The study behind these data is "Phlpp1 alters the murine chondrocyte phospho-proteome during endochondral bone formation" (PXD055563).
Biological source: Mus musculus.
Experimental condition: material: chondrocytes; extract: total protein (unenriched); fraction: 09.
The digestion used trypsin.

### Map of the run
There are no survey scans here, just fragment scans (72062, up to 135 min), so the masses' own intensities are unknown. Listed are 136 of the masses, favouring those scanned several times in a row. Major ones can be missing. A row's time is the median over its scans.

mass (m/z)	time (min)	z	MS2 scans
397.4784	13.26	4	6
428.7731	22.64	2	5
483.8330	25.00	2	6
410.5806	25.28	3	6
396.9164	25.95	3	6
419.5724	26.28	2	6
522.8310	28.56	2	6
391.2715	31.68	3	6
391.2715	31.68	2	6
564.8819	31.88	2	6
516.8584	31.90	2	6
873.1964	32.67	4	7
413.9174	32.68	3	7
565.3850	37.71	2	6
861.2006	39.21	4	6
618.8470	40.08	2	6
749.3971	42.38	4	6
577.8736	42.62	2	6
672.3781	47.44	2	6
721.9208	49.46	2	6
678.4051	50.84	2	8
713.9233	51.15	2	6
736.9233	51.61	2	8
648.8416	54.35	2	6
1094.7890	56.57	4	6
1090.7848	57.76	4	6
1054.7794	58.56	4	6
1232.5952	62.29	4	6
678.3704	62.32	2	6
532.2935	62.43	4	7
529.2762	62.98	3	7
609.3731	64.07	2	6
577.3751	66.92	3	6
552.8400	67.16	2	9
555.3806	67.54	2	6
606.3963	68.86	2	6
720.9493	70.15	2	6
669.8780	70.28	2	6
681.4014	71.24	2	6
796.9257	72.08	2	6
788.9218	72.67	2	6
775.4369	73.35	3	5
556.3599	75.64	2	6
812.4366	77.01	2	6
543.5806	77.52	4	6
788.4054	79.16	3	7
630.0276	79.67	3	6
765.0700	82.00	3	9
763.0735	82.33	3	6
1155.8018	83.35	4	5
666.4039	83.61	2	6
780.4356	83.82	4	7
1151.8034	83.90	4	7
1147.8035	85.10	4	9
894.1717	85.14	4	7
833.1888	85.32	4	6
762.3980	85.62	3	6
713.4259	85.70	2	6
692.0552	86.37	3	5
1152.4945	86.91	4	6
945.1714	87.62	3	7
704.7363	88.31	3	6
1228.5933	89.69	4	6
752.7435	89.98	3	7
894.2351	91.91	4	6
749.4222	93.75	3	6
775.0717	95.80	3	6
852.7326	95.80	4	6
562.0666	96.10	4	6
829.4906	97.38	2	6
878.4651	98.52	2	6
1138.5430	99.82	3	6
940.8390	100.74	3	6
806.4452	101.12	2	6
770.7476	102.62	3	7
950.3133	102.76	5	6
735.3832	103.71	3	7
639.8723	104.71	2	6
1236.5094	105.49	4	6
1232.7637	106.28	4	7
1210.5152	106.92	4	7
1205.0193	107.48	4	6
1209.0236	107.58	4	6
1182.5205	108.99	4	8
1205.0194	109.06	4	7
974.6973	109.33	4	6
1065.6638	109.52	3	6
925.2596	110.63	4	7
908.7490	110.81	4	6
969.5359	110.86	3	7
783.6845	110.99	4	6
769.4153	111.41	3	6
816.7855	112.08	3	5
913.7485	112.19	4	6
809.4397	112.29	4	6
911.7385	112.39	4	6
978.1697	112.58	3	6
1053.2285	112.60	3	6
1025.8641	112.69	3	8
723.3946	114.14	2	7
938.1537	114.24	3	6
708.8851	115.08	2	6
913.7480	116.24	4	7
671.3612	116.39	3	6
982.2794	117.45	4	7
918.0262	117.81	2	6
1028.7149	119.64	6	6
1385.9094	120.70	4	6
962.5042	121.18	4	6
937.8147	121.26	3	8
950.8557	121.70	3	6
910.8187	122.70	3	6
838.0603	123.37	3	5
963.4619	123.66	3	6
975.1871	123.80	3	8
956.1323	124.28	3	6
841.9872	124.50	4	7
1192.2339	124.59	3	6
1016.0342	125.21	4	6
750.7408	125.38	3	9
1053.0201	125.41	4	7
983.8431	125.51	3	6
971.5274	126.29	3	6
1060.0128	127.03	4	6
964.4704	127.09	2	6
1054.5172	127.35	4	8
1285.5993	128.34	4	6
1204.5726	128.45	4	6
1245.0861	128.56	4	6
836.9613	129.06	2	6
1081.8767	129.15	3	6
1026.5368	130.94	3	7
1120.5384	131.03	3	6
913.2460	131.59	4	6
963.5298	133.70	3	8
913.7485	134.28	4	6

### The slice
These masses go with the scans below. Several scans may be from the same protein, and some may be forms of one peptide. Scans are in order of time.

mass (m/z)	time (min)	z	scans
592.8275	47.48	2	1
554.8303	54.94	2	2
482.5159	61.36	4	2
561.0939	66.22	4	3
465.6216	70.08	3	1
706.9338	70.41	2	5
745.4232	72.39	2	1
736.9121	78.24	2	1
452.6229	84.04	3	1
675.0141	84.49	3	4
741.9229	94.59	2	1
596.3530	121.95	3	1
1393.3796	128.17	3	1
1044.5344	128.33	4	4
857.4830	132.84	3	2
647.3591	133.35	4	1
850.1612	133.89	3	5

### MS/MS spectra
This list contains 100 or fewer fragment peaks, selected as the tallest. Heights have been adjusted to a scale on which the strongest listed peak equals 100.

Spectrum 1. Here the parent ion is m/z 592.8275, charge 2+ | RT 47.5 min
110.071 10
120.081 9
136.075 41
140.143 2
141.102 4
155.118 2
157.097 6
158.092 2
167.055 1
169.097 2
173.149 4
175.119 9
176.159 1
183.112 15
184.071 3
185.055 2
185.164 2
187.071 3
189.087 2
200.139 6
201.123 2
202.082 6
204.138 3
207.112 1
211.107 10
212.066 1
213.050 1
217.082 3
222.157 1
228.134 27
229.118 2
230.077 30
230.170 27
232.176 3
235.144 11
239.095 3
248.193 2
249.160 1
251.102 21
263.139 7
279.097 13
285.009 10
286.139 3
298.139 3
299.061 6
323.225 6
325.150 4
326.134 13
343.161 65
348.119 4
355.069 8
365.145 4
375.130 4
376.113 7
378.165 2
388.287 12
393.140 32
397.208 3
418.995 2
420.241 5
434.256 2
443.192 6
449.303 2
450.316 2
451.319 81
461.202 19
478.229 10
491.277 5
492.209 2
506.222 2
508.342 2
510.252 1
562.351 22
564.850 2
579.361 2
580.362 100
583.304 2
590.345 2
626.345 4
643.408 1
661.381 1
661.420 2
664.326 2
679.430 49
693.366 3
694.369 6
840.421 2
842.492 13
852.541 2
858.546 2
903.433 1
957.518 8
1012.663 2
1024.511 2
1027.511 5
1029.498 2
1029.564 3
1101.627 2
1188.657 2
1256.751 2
Rank 1: INDYVEK[TMTpro]
Confidence: 95%
Assigned peaks:
580.362	y(2)
451.319	y(1)
343.161	b(3)
679.430	y(3)
136.075	imm Y
393.140	internal-NDY
230.077	internal-ND
228.134	b(2)
562.351	y(2)-H2O
251.102	internal-DY-CO
326.134	b(3)-NH3
842.492	y(4)
279.097	internal-DY
235.144	internal-YV-CO
211.107	b(2)-NH3
478.229	a(4)
957.518	y(5)
263.139	internal-YV
202.082	internal-ND-CO
200.139	a(2)
325.150	b(3)-H2O
378.165	internal-DYV
229.118	internal-VE
201.123	internal-VE-CO
506.222	b(4)
661.420	y(3)-H2O
492.209	internal-NDYV

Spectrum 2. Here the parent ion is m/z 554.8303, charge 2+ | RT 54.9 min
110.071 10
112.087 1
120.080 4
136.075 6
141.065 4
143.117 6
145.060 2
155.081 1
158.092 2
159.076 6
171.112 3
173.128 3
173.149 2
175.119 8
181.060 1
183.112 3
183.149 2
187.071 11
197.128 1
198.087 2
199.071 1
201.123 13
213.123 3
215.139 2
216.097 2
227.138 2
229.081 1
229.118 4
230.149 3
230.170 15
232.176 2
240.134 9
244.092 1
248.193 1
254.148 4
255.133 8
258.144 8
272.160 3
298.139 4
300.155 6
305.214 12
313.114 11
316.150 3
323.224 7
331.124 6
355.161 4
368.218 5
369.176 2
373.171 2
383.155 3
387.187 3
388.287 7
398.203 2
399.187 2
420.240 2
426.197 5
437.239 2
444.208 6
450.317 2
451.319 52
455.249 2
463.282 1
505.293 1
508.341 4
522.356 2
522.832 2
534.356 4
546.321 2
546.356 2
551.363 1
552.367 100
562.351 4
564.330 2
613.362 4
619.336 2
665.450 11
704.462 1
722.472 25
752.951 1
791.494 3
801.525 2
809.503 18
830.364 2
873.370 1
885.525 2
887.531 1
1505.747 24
Rank 1: ADLSGITK[TMTpro]
Confidence: 99%
Assigned peaks:
552.367	y(2)
451.319	y(1)
722.472	y(4)
809.503	y(5)
201.123	internal-LS
305.214	tag ion
665.450	y(3)
187.071	b(2)
240.134	internal-LSG-H2O
258.144	internal-LSG
300.155	b(3)
444.208	b(5)
143.117	internal-GI-CO
159.076	a(2)
426.197	b(5)-H2O
298.139	internal-DLS-H2O
534.356	y(2)-H2O
229.118	internal-DL
387.187	b(4)
183.112	internal-LS-H2O
272.160	a(3)
791.494	y(5)-H2O
316.150	internal-DLS
173.128	internal-LS-CO
171.112	internal-GI
145.060	internal-SG
373.171	internal-DLSG
369.176	b(4)-H2O
546.321	precursor-NH3(2+)
215.139	internal-IT
704.462	y(4)-H2O
197.128	internal-IT-H2O

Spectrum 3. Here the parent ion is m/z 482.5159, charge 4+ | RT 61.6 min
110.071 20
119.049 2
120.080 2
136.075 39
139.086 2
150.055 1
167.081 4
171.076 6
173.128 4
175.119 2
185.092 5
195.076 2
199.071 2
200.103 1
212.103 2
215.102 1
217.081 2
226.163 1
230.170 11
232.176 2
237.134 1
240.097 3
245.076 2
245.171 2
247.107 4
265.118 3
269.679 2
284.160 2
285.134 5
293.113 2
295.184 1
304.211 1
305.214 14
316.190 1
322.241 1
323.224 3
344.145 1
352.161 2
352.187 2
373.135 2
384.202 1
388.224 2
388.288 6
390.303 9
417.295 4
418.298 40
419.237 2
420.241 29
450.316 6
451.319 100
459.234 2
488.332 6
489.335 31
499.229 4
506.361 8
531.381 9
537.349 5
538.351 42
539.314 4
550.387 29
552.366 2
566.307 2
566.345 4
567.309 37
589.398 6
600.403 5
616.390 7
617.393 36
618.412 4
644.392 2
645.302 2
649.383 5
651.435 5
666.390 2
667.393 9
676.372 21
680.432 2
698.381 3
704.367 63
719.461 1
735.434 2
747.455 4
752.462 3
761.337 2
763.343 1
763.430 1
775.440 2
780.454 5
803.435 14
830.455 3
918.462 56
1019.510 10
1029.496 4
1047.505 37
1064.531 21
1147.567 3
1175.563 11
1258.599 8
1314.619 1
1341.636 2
Rank 1: [TMTpro]-DFHVDEQTTVK[TMTpro]
Confidence: 99%
Assigned peaks:
451.319	y(1)
704.367	b(3)
918.462	b(5)
1047.505	b(6)
567.309	b(2)
420.241	b(1)
550.387	y(2)
676.372	a(3)
110.071	imm H
803.435	b(4)
305.214	tag ion
1175.563	b(7)
1019.510	a(6)
1258.599	b(8)-H2O
651.435	y(3)
285.134	internal-FH
499.229	internal-FHVD
539.314	a(2)
1029.496	b(6)-H2O
1147.567	a(7)
245.076	internal-DE
120.080	imm F
217.081	internal-DE-CO
373.135	internal-DEQ
775.440	a(4)
352.161	internal-HVD
215.102	internal-VD
344.145	internal-VDE
384.202	internal-FHV
226.163	y(1)(2+)
237.134	internal-HV

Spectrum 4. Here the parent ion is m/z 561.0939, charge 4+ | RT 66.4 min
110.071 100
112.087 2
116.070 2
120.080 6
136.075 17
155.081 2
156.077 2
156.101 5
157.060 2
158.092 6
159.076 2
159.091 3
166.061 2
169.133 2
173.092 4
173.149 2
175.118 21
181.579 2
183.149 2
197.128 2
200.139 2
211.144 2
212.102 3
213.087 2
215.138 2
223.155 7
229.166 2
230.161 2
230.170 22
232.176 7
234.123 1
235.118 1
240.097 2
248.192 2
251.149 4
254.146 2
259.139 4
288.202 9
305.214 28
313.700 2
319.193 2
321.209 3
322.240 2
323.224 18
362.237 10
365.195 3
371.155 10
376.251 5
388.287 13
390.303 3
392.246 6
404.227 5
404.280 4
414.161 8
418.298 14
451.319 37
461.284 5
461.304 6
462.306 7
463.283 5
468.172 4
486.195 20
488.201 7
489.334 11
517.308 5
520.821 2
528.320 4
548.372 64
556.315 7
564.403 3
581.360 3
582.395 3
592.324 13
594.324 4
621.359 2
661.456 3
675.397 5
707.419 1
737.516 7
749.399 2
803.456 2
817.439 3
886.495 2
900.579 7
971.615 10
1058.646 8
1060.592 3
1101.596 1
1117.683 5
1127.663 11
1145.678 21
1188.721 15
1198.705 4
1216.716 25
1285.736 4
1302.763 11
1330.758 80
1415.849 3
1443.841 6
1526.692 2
Rank 1: [TMTpro]-K[TMTpro]YASSANLHLPK[TMTpro]
Confidence: 99%
Assigned peaks:
110.071	imm H
1330.758	b(7)
548.372	y(2)
451.319	y(1)
305.214	tag ion
1216.716	b(6)
1145.678	b(5)
136.075	imm Y
1188.721	a(6)
1127.663	b(5)-H2O
1302.763	a(7)
971.615	b(3)
1058.646	b(4)
737.516	b(1)
900.579	b(2)
223.155	internal-LH-CO
1443.841	b(8)
1117.683	a(5)
461.284	internal-LHLP
251.149	internal-LH
1198.705	b(6)-H2O
1415.849	a(8)
661.456	y(3)
365.195	internal-NLH
159.076	internal-AS
520.821	b(4)-H2O(2+)
183.149	internal-LP-CO
211.144	internal-LP

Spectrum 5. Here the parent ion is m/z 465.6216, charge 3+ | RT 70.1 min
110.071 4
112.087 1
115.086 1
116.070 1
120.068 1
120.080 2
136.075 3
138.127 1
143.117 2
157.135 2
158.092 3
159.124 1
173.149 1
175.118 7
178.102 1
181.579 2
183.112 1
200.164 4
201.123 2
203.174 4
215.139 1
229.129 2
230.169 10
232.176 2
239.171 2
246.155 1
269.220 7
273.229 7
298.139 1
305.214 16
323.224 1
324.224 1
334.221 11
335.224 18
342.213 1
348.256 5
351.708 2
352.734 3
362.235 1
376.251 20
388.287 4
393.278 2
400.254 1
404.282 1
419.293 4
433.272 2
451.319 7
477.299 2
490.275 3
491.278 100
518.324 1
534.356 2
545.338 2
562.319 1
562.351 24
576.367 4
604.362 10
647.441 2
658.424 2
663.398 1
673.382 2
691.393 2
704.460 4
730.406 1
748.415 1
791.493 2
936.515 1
Rank 1: [TMTpro]-ADLSGIT[Dehydrated]K[TMTpro]
Confidence: 90%
Assigned peaks:
491.278	b(2)
376.251	b(1)
305.214	tag ion
604.362	b(3)
451.319	y(1)
348.256	a(1)
576.367	a(3)
704.460	y(4)
352.734	y(4)(2+)
201.123	internal-LS
791.493	y(5)
534.356	y(2)
691.393	b(4)
647.441	y(3)
673.382	b(4)-H2O
748.415	b(5)
324.224	y(3)(2+)
730.406	b(5)-H2O
183.112	internal-LS-H2O
663.398	a(4)

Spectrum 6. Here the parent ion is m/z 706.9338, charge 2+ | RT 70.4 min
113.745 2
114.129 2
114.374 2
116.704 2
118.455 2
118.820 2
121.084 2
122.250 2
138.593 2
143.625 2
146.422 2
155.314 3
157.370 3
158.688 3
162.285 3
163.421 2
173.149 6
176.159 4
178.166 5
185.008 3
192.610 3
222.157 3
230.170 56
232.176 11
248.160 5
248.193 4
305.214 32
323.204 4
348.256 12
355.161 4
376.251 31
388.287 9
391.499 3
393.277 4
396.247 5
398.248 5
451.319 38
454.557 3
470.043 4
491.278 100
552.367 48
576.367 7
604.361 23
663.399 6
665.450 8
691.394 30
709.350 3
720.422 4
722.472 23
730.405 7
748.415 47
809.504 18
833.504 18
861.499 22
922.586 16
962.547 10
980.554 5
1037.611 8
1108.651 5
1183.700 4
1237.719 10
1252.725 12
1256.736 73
Compared with scan 2, the neutral mass is about 304.21 Da heavier. The peaks in common include that scan's y(1), y(2), y(3), y(4) and y(5). Shifted by that mass: scan 2's b(2) to 491.278, b(3) to 604.361, b(4) to 691.394, b(5) to 748.415.
Rank 1: [TMTpro]-ADLSGITK[TMTpro]
Confidence: 99%
Assigned peaks:
491.278	b(2)
552.367	y(2)
748.415	b(5)
451.319	y(1)
305.214	tag ion
376.251	b(1)
691.394	b(4)
604.361	b(3)
722.472	y(4)
861.499	b(6)
833.504	a(6)
809.504	y(5)
922.586	y(6)
348.256	a(1)
962.547	b(7)
665.450	y(3)
1037.611	y(7)
576.367	a(3)
730.405	b(5)-H2O
663.399	a(4)
396.247	y(5)-H2O(2+)
720.422	a(5)

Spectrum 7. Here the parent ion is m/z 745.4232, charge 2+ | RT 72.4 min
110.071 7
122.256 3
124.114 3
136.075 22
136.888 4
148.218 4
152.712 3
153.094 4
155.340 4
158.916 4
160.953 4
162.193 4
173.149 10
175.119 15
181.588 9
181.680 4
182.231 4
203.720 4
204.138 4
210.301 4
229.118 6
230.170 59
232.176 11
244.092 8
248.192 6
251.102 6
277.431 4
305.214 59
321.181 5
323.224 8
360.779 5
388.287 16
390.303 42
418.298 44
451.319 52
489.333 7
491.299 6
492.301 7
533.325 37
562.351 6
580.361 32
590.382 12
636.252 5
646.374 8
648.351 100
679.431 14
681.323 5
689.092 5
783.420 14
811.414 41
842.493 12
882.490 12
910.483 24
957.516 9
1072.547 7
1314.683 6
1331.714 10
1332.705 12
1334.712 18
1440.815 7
Relative to scan 1, the neutral mass is about 305.19 Da heavier. Shared peaks include scan 1's y(1), y(2), y(3), y(4) and y(5). Moved by the same mass: that scan's b(2) to 533.325, b(3) to 648.351, b(4) to 811.414.
Rank 1: [TMTpro]-IN[Deamidated]DYVEK[TMTpro]
Confidence: 99%
Assigned peaks:
648.351	b(3)
305.214	tag ion
451.319	y(1)
418.298	b(1)
390.303	a(1)
811.414	b(4)
533.325	b(2)
580.361	y(2)
910.483	b(5)
136.075	imm Y
679.431	y(3)
783.420	a(4)
842.493	y(4)
882.490	a(5)
957.516	y(5)
1072.547	y(6)
229.118	internal-VE
562.351	y(2)-H2O

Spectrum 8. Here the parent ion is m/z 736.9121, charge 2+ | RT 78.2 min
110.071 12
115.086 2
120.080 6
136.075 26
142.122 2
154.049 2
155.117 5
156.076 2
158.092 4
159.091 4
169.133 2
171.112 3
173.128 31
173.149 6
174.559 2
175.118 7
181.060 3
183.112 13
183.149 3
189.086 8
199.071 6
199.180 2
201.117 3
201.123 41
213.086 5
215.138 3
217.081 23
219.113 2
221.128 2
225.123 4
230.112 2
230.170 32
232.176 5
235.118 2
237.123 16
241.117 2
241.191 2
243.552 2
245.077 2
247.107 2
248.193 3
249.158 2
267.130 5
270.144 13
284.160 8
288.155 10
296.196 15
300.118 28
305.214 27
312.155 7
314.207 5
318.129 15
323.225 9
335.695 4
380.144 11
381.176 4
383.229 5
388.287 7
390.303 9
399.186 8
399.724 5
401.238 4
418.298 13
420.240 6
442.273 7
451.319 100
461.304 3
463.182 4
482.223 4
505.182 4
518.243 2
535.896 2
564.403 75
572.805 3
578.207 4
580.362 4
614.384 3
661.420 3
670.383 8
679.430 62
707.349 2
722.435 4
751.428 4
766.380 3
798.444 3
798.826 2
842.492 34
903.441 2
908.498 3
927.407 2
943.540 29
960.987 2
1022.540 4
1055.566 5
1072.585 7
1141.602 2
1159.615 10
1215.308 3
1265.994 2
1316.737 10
Rank 1: LSISETYDLK[TMTpro]
Confidence: 99%
Assigned peaks:
451.319	y(1)
564.403	y(2)
679.430	y(3)
201.123	b(2)
842.492	y(4)
173.128	a(2)
943.540	y(5)
300.118	internal-SET-H2O
305.214	tag ion
136.075	imm Y
217.081	internal-SE
296.196	b(3)-H2O
318.129	internal-SET
270.144	internal-SIS-H2O
183.112	b(2)-H2O
380.144	internal-TYD
1159.615	y(7)
288.155	internal-SIS
189.086	internal-SE-CO
1072.585	y(6)
199.071	internal-SE-H2O
383.229	b(4)-H2O
314.207	b(3)
401.238	b(4)
661.420	y(3)-H2O
1141.602	y(7)-H2O

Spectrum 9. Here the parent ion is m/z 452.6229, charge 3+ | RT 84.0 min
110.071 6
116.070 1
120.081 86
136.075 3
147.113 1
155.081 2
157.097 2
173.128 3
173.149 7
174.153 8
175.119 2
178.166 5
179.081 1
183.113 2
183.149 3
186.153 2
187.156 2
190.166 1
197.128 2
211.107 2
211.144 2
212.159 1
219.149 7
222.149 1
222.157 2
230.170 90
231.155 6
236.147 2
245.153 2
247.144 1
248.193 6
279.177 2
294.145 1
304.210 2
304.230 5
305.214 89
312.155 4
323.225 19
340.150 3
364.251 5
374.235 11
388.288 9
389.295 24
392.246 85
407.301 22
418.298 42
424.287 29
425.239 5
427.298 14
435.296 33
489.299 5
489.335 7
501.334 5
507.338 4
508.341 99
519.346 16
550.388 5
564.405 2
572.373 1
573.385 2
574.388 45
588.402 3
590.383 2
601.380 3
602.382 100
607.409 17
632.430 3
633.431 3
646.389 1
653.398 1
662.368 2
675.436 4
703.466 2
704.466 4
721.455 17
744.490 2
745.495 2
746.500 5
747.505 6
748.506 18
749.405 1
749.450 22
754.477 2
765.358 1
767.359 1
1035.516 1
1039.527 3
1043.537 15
Rank 1: [TMTpro]-SPLFVGK[TMTpro]
Confidence: 90%
Assigned peaks:
602.382	b(3)
508.341	y(2)
305.214	tag ion
120.081	imm F
392.246	b(1)
574.388	a(3)
749.450	b(4)
607.409	y(3)
721.455	a(4)
219.149	internal-FV-CO
489.299	b(2)
364.251	a(1)
183.149	internal-PL-CO
754.477	y(4)
590.383	y(3)-NH3
211.144	internal-PL
157.097	internal-VG
304.210	y(3)(2+)
247.144	internal-FV

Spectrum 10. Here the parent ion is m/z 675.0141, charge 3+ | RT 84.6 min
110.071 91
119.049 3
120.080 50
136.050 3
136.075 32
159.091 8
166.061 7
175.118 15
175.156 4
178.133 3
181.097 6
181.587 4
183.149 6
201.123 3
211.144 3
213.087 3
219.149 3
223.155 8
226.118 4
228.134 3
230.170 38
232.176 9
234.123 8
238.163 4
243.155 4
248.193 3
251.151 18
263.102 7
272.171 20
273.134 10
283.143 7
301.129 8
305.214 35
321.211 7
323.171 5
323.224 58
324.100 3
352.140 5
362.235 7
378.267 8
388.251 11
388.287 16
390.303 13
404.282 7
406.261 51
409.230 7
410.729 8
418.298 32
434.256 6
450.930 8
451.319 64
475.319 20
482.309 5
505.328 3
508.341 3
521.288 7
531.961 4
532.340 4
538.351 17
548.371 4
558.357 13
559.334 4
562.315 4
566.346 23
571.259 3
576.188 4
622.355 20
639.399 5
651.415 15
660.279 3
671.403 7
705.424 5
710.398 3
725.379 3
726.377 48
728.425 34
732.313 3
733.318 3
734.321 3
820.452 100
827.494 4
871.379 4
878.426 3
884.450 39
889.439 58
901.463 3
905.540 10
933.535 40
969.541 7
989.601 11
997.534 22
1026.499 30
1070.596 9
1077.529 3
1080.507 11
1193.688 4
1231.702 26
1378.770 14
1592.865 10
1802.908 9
Rank 1: [TMTpro]-LGM[Oxidation]FDLHYC[Carbamidomethyl]DK[TMTpro]
Confidence: 99%
Assigned peaks:
820.452	b(5)-CH4SO
110.071	imm H
451.319	y(1)
889.439	y(4)
120.080	imm F
726.377	y(3)
933.535	b(6)-CH4SO
884.450	b(5)
305.214	tag ion
136.075	imm Y
418.298	b(1)
1026.499	y(5)
566.346	y(2)
997.534	b(6)
622.355	b(3)
475.319	b(2)
558.357	b(3)-CH4SO
390.303	a(1)
1070.596	b(7)-CH4SO
969.541	a(6)
705.424	b(4)-CH4SO
576.188	internal-HYC[Carbamidomethyl]D

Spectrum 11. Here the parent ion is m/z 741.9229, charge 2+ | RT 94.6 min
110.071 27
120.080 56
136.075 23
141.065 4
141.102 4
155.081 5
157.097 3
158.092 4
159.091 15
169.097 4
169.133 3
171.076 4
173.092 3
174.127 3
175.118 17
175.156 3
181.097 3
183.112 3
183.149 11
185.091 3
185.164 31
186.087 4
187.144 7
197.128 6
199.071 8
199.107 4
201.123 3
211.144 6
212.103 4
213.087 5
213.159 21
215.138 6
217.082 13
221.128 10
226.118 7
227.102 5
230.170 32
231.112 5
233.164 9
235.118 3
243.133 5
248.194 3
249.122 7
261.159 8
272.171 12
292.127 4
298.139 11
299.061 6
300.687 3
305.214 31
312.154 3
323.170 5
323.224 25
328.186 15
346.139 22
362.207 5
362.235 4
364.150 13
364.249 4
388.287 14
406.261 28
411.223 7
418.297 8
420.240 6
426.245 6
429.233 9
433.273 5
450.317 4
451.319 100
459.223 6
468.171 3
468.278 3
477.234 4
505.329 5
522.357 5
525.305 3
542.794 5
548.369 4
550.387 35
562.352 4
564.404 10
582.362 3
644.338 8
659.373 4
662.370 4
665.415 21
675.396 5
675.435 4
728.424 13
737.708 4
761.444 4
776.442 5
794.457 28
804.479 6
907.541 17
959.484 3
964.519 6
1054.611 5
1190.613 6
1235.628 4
Rank 1: LVDTFLEDVK[TMTpro]
Confidence: 99%
Assigned peaks:
451.319	y(1)
120.080	imm F
550.387	y(2)
305.214	tag ion
185.164	a(2)
794.457	y(4)
346.139	internal-DTF-H2O
213.159	b(2)
665.415	y(3)
907.541	y(5)
328.186	b(3)
364.150	internal-DTF
429.233	b(4)
411.223	b(4)-H2O
776.442	y(4)-H2O
1054.611	y(6)
362.207	internal-TFL
477.234	internal-DTFL

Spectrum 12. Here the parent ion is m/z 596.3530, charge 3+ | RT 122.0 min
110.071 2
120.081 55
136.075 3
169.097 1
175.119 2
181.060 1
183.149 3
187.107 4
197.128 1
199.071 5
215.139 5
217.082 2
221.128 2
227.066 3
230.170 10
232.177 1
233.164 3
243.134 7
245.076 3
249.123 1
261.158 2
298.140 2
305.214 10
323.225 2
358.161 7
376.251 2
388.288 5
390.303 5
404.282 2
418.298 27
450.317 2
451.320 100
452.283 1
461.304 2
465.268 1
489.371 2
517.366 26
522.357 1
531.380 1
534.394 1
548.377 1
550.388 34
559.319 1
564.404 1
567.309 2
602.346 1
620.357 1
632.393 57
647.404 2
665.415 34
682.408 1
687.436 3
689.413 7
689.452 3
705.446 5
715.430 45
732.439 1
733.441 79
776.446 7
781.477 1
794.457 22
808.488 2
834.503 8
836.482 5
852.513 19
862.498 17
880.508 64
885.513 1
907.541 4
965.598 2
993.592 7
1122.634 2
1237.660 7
Relative to scan 11, the neutral mass is about 304.21 Da heavier. Shared peaks include that scan's y(1), y(2), y(3), y(4) and y(5). Shifted by that mass: scan 11's b(2) to 517.366, b(3) to 632.393, b(4) to 733.441.
Rank 1: [TMTpro]-LVDTFLEDVK[TMTpro]
Confidence: 99%
Assigned peaks:
451.320	y(1)
733.441	b(4)
880.508	b(5)
632.393	b(3)
120.081	imm F
715.430	b(4)-H2O
550.388	y(2)
665.415	y(3)
418.298	b(1)
517.366	b(2)
794.457	y(4)
852.513	a(5)
862.498	b(5)-H2O
305.214	tag ion
776.446	y(4)-H2O
993.592	b(6)
1237.660	b(8)
358.161	internal-LED
243.134	internal-LE
390.303	a(1)
705.446	a(4)
215.139	internal-LE-CO
199.071	internal-DT-H2O
907.541	y(5)
233.164	internal-FL-CO
245.076	internal-ED
227.066	internal-ED-H2O
261.158	internal-FL
647.404	y(3)-H2O
221.128	internal-TF-CO
965.598	a(6)
489.371	a(2)
217.082	internal-DT
1122.634	b(7)
249.123	internal-TF

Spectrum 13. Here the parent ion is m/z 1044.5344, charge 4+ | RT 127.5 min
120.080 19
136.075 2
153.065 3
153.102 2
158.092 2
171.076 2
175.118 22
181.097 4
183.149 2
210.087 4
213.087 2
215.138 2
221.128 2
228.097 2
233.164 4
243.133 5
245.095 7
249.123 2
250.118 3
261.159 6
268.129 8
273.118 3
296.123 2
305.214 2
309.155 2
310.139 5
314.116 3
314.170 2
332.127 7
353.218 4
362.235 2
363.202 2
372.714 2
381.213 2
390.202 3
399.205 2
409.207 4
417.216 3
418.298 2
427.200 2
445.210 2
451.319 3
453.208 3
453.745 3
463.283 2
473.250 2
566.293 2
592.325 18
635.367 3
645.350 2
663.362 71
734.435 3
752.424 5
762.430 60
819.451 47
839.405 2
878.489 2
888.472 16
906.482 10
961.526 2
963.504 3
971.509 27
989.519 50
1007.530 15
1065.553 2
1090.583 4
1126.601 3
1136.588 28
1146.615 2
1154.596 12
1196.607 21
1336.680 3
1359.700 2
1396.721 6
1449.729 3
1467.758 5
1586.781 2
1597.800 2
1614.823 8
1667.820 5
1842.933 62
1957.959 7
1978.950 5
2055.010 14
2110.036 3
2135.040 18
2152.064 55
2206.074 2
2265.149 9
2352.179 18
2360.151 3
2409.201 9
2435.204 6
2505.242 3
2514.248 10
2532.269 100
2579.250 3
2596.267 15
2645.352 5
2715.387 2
Rank 1: [TMTpro]-GTEAVGSTFLEAIPM[Oxidation]SLPPDVEFNRPFLC[Carbamidomethyl]ILYDR
Confidence: 90%
Assigned peaks:
663.362	b(4)
762.430	b(5)
989.519	b(8)-H2O
819.451	b(6)
1136.588	b(9)-H2O
175.118	y(1)
1196.607	y(9)
120.080	imm F
592.325	b(3)
888.472	b(7)-H2O
1007.530	b(8)
1154.596	b(9)
906.482	b(7)
332.127	internal-PM[Oxidation]S
245.095	internal-PM[Oxidation]
261.159	internal-FL
1396.721	b(11)
243.133	internal-LE
2645.352	b(23)-CH4SO
1467.758	b(12)
310.139	internal-PPD
233.164	internal-FL-CO
409.207	internal-PPDV
314.116	internal-PM[Oxidation]S-H2O
635.367	a(4)
273.118	y(2)-NH3
1126.601	a(9)
453.208	y(3)
390.202	internal-FLE
734.435	a(5)
314.170	internal-LEA
158.092	y(1)-NH3
645.350	b(4)-H2O
221.128	internal-TF-CO
2715.387	y(23)-CH4SO
305.214	tag ion
249.123	internal-TF
213.087	internal-PD
839.405	y(6)
215.138	internal-LE-CO
445.210	internal-IPM[Oxidation]S
566.293	y(4)
463.283	b(2)
878.489	a(7)
136.075	imm Y
362.235	b(1)

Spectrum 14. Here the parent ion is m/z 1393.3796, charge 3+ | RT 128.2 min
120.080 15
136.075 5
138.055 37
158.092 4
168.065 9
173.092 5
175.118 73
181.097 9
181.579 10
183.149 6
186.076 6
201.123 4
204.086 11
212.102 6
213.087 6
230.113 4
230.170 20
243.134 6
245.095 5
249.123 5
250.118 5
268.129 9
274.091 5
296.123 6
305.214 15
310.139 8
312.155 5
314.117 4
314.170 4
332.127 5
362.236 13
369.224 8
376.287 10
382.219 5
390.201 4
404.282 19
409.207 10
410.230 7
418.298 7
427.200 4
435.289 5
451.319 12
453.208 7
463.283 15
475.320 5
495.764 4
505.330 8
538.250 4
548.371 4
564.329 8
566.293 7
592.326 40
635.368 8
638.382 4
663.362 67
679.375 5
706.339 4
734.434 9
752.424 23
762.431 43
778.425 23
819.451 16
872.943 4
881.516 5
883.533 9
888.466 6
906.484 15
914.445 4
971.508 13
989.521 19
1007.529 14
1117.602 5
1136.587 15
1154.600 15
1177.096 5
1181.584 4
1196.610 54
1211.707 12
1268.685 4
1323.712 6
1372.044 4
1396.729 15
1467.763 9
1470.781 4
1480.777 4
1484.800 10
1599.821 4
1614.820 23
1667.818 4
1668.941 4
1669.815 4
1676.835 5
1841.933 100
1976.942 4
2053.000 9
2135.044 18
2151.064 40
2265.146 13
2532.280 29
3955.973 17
Rank 1: [TMTpro]-GTEAVGSTFLEAIPM[Oxidation]SLPPDVEFNRPFLC[Carbamidomethyl]ILYDR selected as M+3
Confidence: 65%
Alternatives: [TMTpro]-GTEAVGSTFLEAIP[Oxidation]MSLPPDVEFNRPFLC[Carbamidomethyl]ILYDR selected as M+3 (20%); [TMTpro]-GTEAVGSTFLEAIPMSLPP[Oxidation]DVEFNRPFLC[Carbamidomethyl]ILYDR selected as M+3 (10%)
Assigned peaks (top candidate):
1841.933	y(14)
175.118	y(1)
663.362	b(4)
1196.610	y(9)
762.431	b(5)
592.326	b(3)
2151.064	y(17)
989.521	b(8)-H2O
819.451	b(6)
1396.729	b(11)
1136.587	b(9)-H2O
120.080	imm F
906.484	b(7)
305.214	tag ion
1154.600	b(9)
463.283	b(2)
1007.529	b(8)
362.236	b(1)
409.207	internal-PPDV
1467.763	b(12)
734.434	a(5)
310.139	internal-PPD
635.368	a(4)
564.329	a(3)
566.293	y(4)
453.208	y(3)
888.466	b(7)-H2O
243.134	internal-LE
213.087	internal-PD
245.095	internal-PM[Oxidation]
679.375	y(5)
332.127	internal-PM[Oxidation]S
312.155	internal-PDV
435.289	a(2)
249.123	internal-TF
136.075	imm Y
314.170	internal-LEA
538.250	internal-PPDVE
158.092	y(1)-NH3
1669.815	y(28)-H2O(2+)
201.123	internal-SL
314.117	internal-PM[Oxidation]S-H2O
390.201	internal-FLE

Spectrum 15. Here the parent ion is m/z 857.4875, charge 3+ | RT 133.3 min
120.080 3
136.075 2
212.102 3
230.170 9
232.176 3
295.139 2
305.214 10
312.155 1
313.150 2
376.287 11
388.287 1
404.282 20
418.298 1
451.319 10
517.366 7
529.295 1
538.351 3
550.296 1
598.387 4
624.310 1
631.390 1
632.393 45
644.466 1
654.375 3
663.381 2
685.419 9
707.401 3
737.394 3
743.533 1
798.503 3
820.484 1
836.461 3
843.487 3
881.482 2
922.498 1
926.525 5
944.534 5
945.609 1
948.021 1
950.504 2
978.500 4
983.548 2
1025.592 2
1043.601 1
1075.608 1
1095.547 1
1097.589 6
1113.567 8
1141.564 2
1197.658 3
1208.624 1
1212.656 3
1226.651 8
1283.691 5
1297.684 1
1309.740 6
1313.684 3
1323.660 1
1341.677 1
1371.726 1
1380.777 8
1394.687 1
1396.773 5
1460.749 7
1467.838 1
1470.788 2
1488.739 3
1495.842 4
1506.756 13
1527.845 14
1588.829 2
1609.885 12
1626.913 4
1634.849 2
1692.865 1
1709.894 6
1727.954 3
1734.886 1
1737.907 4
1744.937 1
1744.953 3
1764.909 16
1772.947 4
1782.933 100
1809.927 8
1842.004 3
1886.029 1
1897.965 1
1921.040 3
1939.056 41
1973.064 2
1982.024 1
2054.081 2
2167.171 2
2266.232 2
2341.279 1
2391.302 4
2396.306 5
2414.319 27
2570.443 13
Rank 1: not identified

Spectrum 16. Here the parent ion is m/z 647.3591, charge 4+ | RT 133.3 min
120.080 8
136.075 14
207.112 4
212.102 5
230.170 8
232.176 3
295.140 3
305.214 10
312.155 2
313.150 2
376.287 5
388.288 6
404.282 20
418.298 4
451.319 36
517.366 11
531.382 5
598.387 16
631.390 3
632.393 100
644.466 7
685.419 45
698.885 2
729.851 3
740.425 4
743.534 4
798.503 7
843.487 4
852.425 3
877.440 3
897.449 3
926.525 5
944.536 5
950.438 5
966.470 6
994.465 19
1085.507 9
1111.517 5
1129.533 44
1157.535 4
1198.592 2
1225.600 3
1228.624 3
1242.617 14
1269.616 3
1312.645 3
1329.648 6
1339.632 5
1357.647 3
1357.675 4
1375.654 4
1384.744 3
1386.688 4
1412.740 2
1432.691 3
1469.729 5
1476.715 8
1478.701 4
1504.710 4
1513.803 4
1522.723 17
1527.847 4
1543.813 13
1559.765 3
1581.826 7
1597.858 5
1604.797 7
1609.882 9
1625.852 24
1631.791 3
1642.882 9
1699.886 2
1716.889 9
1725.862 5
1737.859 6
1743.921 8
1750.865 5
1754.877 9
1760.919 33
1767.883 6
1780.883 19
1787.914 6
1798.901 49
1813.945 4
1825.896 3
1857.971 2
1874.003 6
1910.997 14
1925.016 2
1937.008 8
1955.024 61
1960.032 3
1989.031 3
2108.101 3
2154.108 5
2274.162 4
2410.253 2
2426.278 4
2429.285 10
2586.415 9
Rank 1: unidentified

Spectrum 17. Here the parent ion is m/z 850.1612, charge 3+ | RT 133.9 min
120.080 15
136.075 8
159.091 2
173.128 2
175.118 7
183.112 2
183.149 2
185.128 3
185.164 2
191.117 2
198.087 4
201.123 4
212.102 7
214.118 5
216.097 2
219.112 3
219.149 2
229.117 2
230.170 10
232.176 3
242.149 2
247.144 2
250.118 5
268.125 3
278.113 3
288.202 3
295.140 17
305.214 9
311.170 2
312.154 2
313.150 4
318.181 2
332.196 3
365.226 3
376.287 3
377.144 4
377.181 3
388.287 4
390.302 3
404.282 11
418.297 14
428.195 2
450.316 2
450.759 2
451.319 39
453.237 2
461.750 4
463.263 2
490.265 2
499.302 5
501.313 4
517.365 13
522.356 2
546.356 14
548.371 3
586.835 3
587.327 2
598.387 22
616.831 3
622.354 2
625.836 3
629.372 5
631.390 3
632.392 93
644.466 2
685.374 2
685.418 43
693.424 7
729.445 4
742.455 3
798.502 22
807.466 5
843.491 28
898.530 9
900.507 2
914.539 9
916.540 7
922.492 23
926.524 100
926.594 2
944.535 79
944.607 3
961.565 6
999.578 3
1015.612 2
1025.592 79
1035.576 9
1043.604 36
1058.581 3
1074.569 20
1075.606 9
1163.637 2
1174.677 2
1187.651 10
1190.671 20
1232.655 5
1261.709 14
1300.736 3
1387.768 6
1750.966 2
Rank 1: [TMTpro]-VLDPNTVFALVNYISFK[TMTpro]
Confidence: 99%
Assigned peaks:
926.524	b(6)-H2O
632.392	b(3)
1025.592	b(7)-H2O
944.535	b(6)
685.418	y(3)
451.319	y(1)
1043.604	b(7)
843.491	b(5)
798.502	y(4)
598.387	y(2)
1190.671	b(8)
295.140	internal-PNT-H2O
120.080	imm F
1261.709	b(9)
517.365	b(2)
404.282	b(1)
1075.606	y(6)
305.214	tag ion
136.075	imm Y
212.102	internal-PN
916.540	a(6)
961.565	y(5)
250.118	internal-NY-CO
214.118	internal-VN
313.150	internal-PNT
201.123	internal-TV
198.087	internal-NT-H2O
729.445	b(4)
219.112	internal-FA
278.113	internal-NY
332.196	internal-FAL
185.128	internal-AL
376.287	a(1)
377.181	internal-VNY
1058.581	y(6)-NH3
173.128	internal-TV-CO
318.181	internal-VFA
1750.966	b(13)
216.097	internal-NT
490.265	internal-LVNY
191.117	internal-FA-CO
1174.677	y(7)
229.117	internal-LD
247.144	internal-VF
219.149	internal-VF-CO
183.112	internal-TV-H2O
1015.612	a(7)
Another precursor seems to contribute: [TMTpro]-IQFNDLQSLLC[Carbamidomethyl]ATLQNVLR/3 at m/z 850.81, with y(1) 175.118, y(2) 288.202, y(4) 501.313, b(2) 546.356, y(5) 629.372, b(3) 693.424, y(6) 742.455, b(4) 807.466, y(8) 914.539, b(5) 922.492, b(6) 1035.576, y(9) 1074.569, b(7) 1163.637, y(10) 1187.651, y(11) 1300.736, y(12) 1387.768

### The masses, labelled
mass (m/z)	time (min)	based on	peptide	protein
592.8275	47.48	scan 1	INDYVEK[TMTpro]	SERPINA1 of Bos taurus, a contaminant
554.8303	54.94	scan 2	ADLSGITK[TMTpro]	SERPINA1 of Bos taurus, a contaminant
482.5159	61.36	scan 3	[TMTpro]-DFHVDEQTTVK[TMTpro]	SERPINA1 of Bos taurus, a contaminant
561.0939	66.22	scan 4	[TMTpro]-K[TMTpro]YASSANLHLPK[TMTpro]	SERPINA1 of Bos taurus, a contaminant
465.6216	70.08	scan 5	[TMTpro]-ADLSGIT[Dehydrated]K[TMTpro]	SERPINA1 of Bos taurus, a contaminant
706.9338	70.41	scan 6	[TMTpro]-ADLSGITK[TMTpro]	SERPINA1 of Bos taurus, a contaminant
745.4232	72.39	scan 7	[TMTpro]-IN[Deamidated]DYVEK[TMTpro]	SERPINA1 of Bos taurus, a contaminant
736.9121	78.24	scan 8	LSISETYDLK[TMTpro]	SERPINA1 of Bos taurus, a contaminant
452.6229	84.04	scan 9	[TMTpro]-SPLFVGK[TMTpro]	SERPINA1 of Bos taurus (or a close relative), a contaminant
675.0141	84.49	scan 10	[TMTpro]-LGM[Oxidation]FDLHYC[Carbamidomethyl]DK[TMTpro]	SERPINA1 of Bos taurus, a contaminant
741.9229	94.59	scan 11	LVDTFLEDVK[TMTpro]	SERPINA1 of Bos taurus, a contaminant
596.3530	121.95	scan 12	[TMTpro]-LVDTFLEDVK[TMTpro]	SERPINA1 of Bos taurus, a contaminant
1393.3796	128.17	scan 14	[TMTpro]-GTEAVGSTFLEAIPM[Oxidation]SLPPDVEFNRPFLC[Carbamidomethyl]ILYDR selected as M+3 (site uncertain)	SERPINA1 of Bos taurus, a contaminant
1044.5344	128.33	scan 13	[TMTpro]-GTEAVGSTFLEAIPM[Oxidation]SLPPDVEFNRPFLC[Carbamidomethyl]ILYDR	SERPINA1 of Bos taurus, a contaminant
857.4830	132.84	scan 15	unlabelled	-
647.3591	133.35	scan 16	unlabelled	-
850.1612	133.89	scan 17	[TMTpro]-VLDPNTVFALVNYISFK[TMTpro]	SERPINA1 of Bos taurus, a contaminant

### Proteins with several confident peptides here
- Scans 1, 2, 3, 4, 5, 6, 7, 8, 9, 10, 11, 12, 13, 14 and 17: 10 peptides of Alpha-1-antiproteinase (SERPINA1, P34955, Bos taurus), a common contaminant. These scans cover residues 148-157, 179-185, 197-213, 229-239, 246-256, 301-322, 338-345, 366-399 and 403-409 of its 416 residues. 1 of the peptides could also come from a close relative.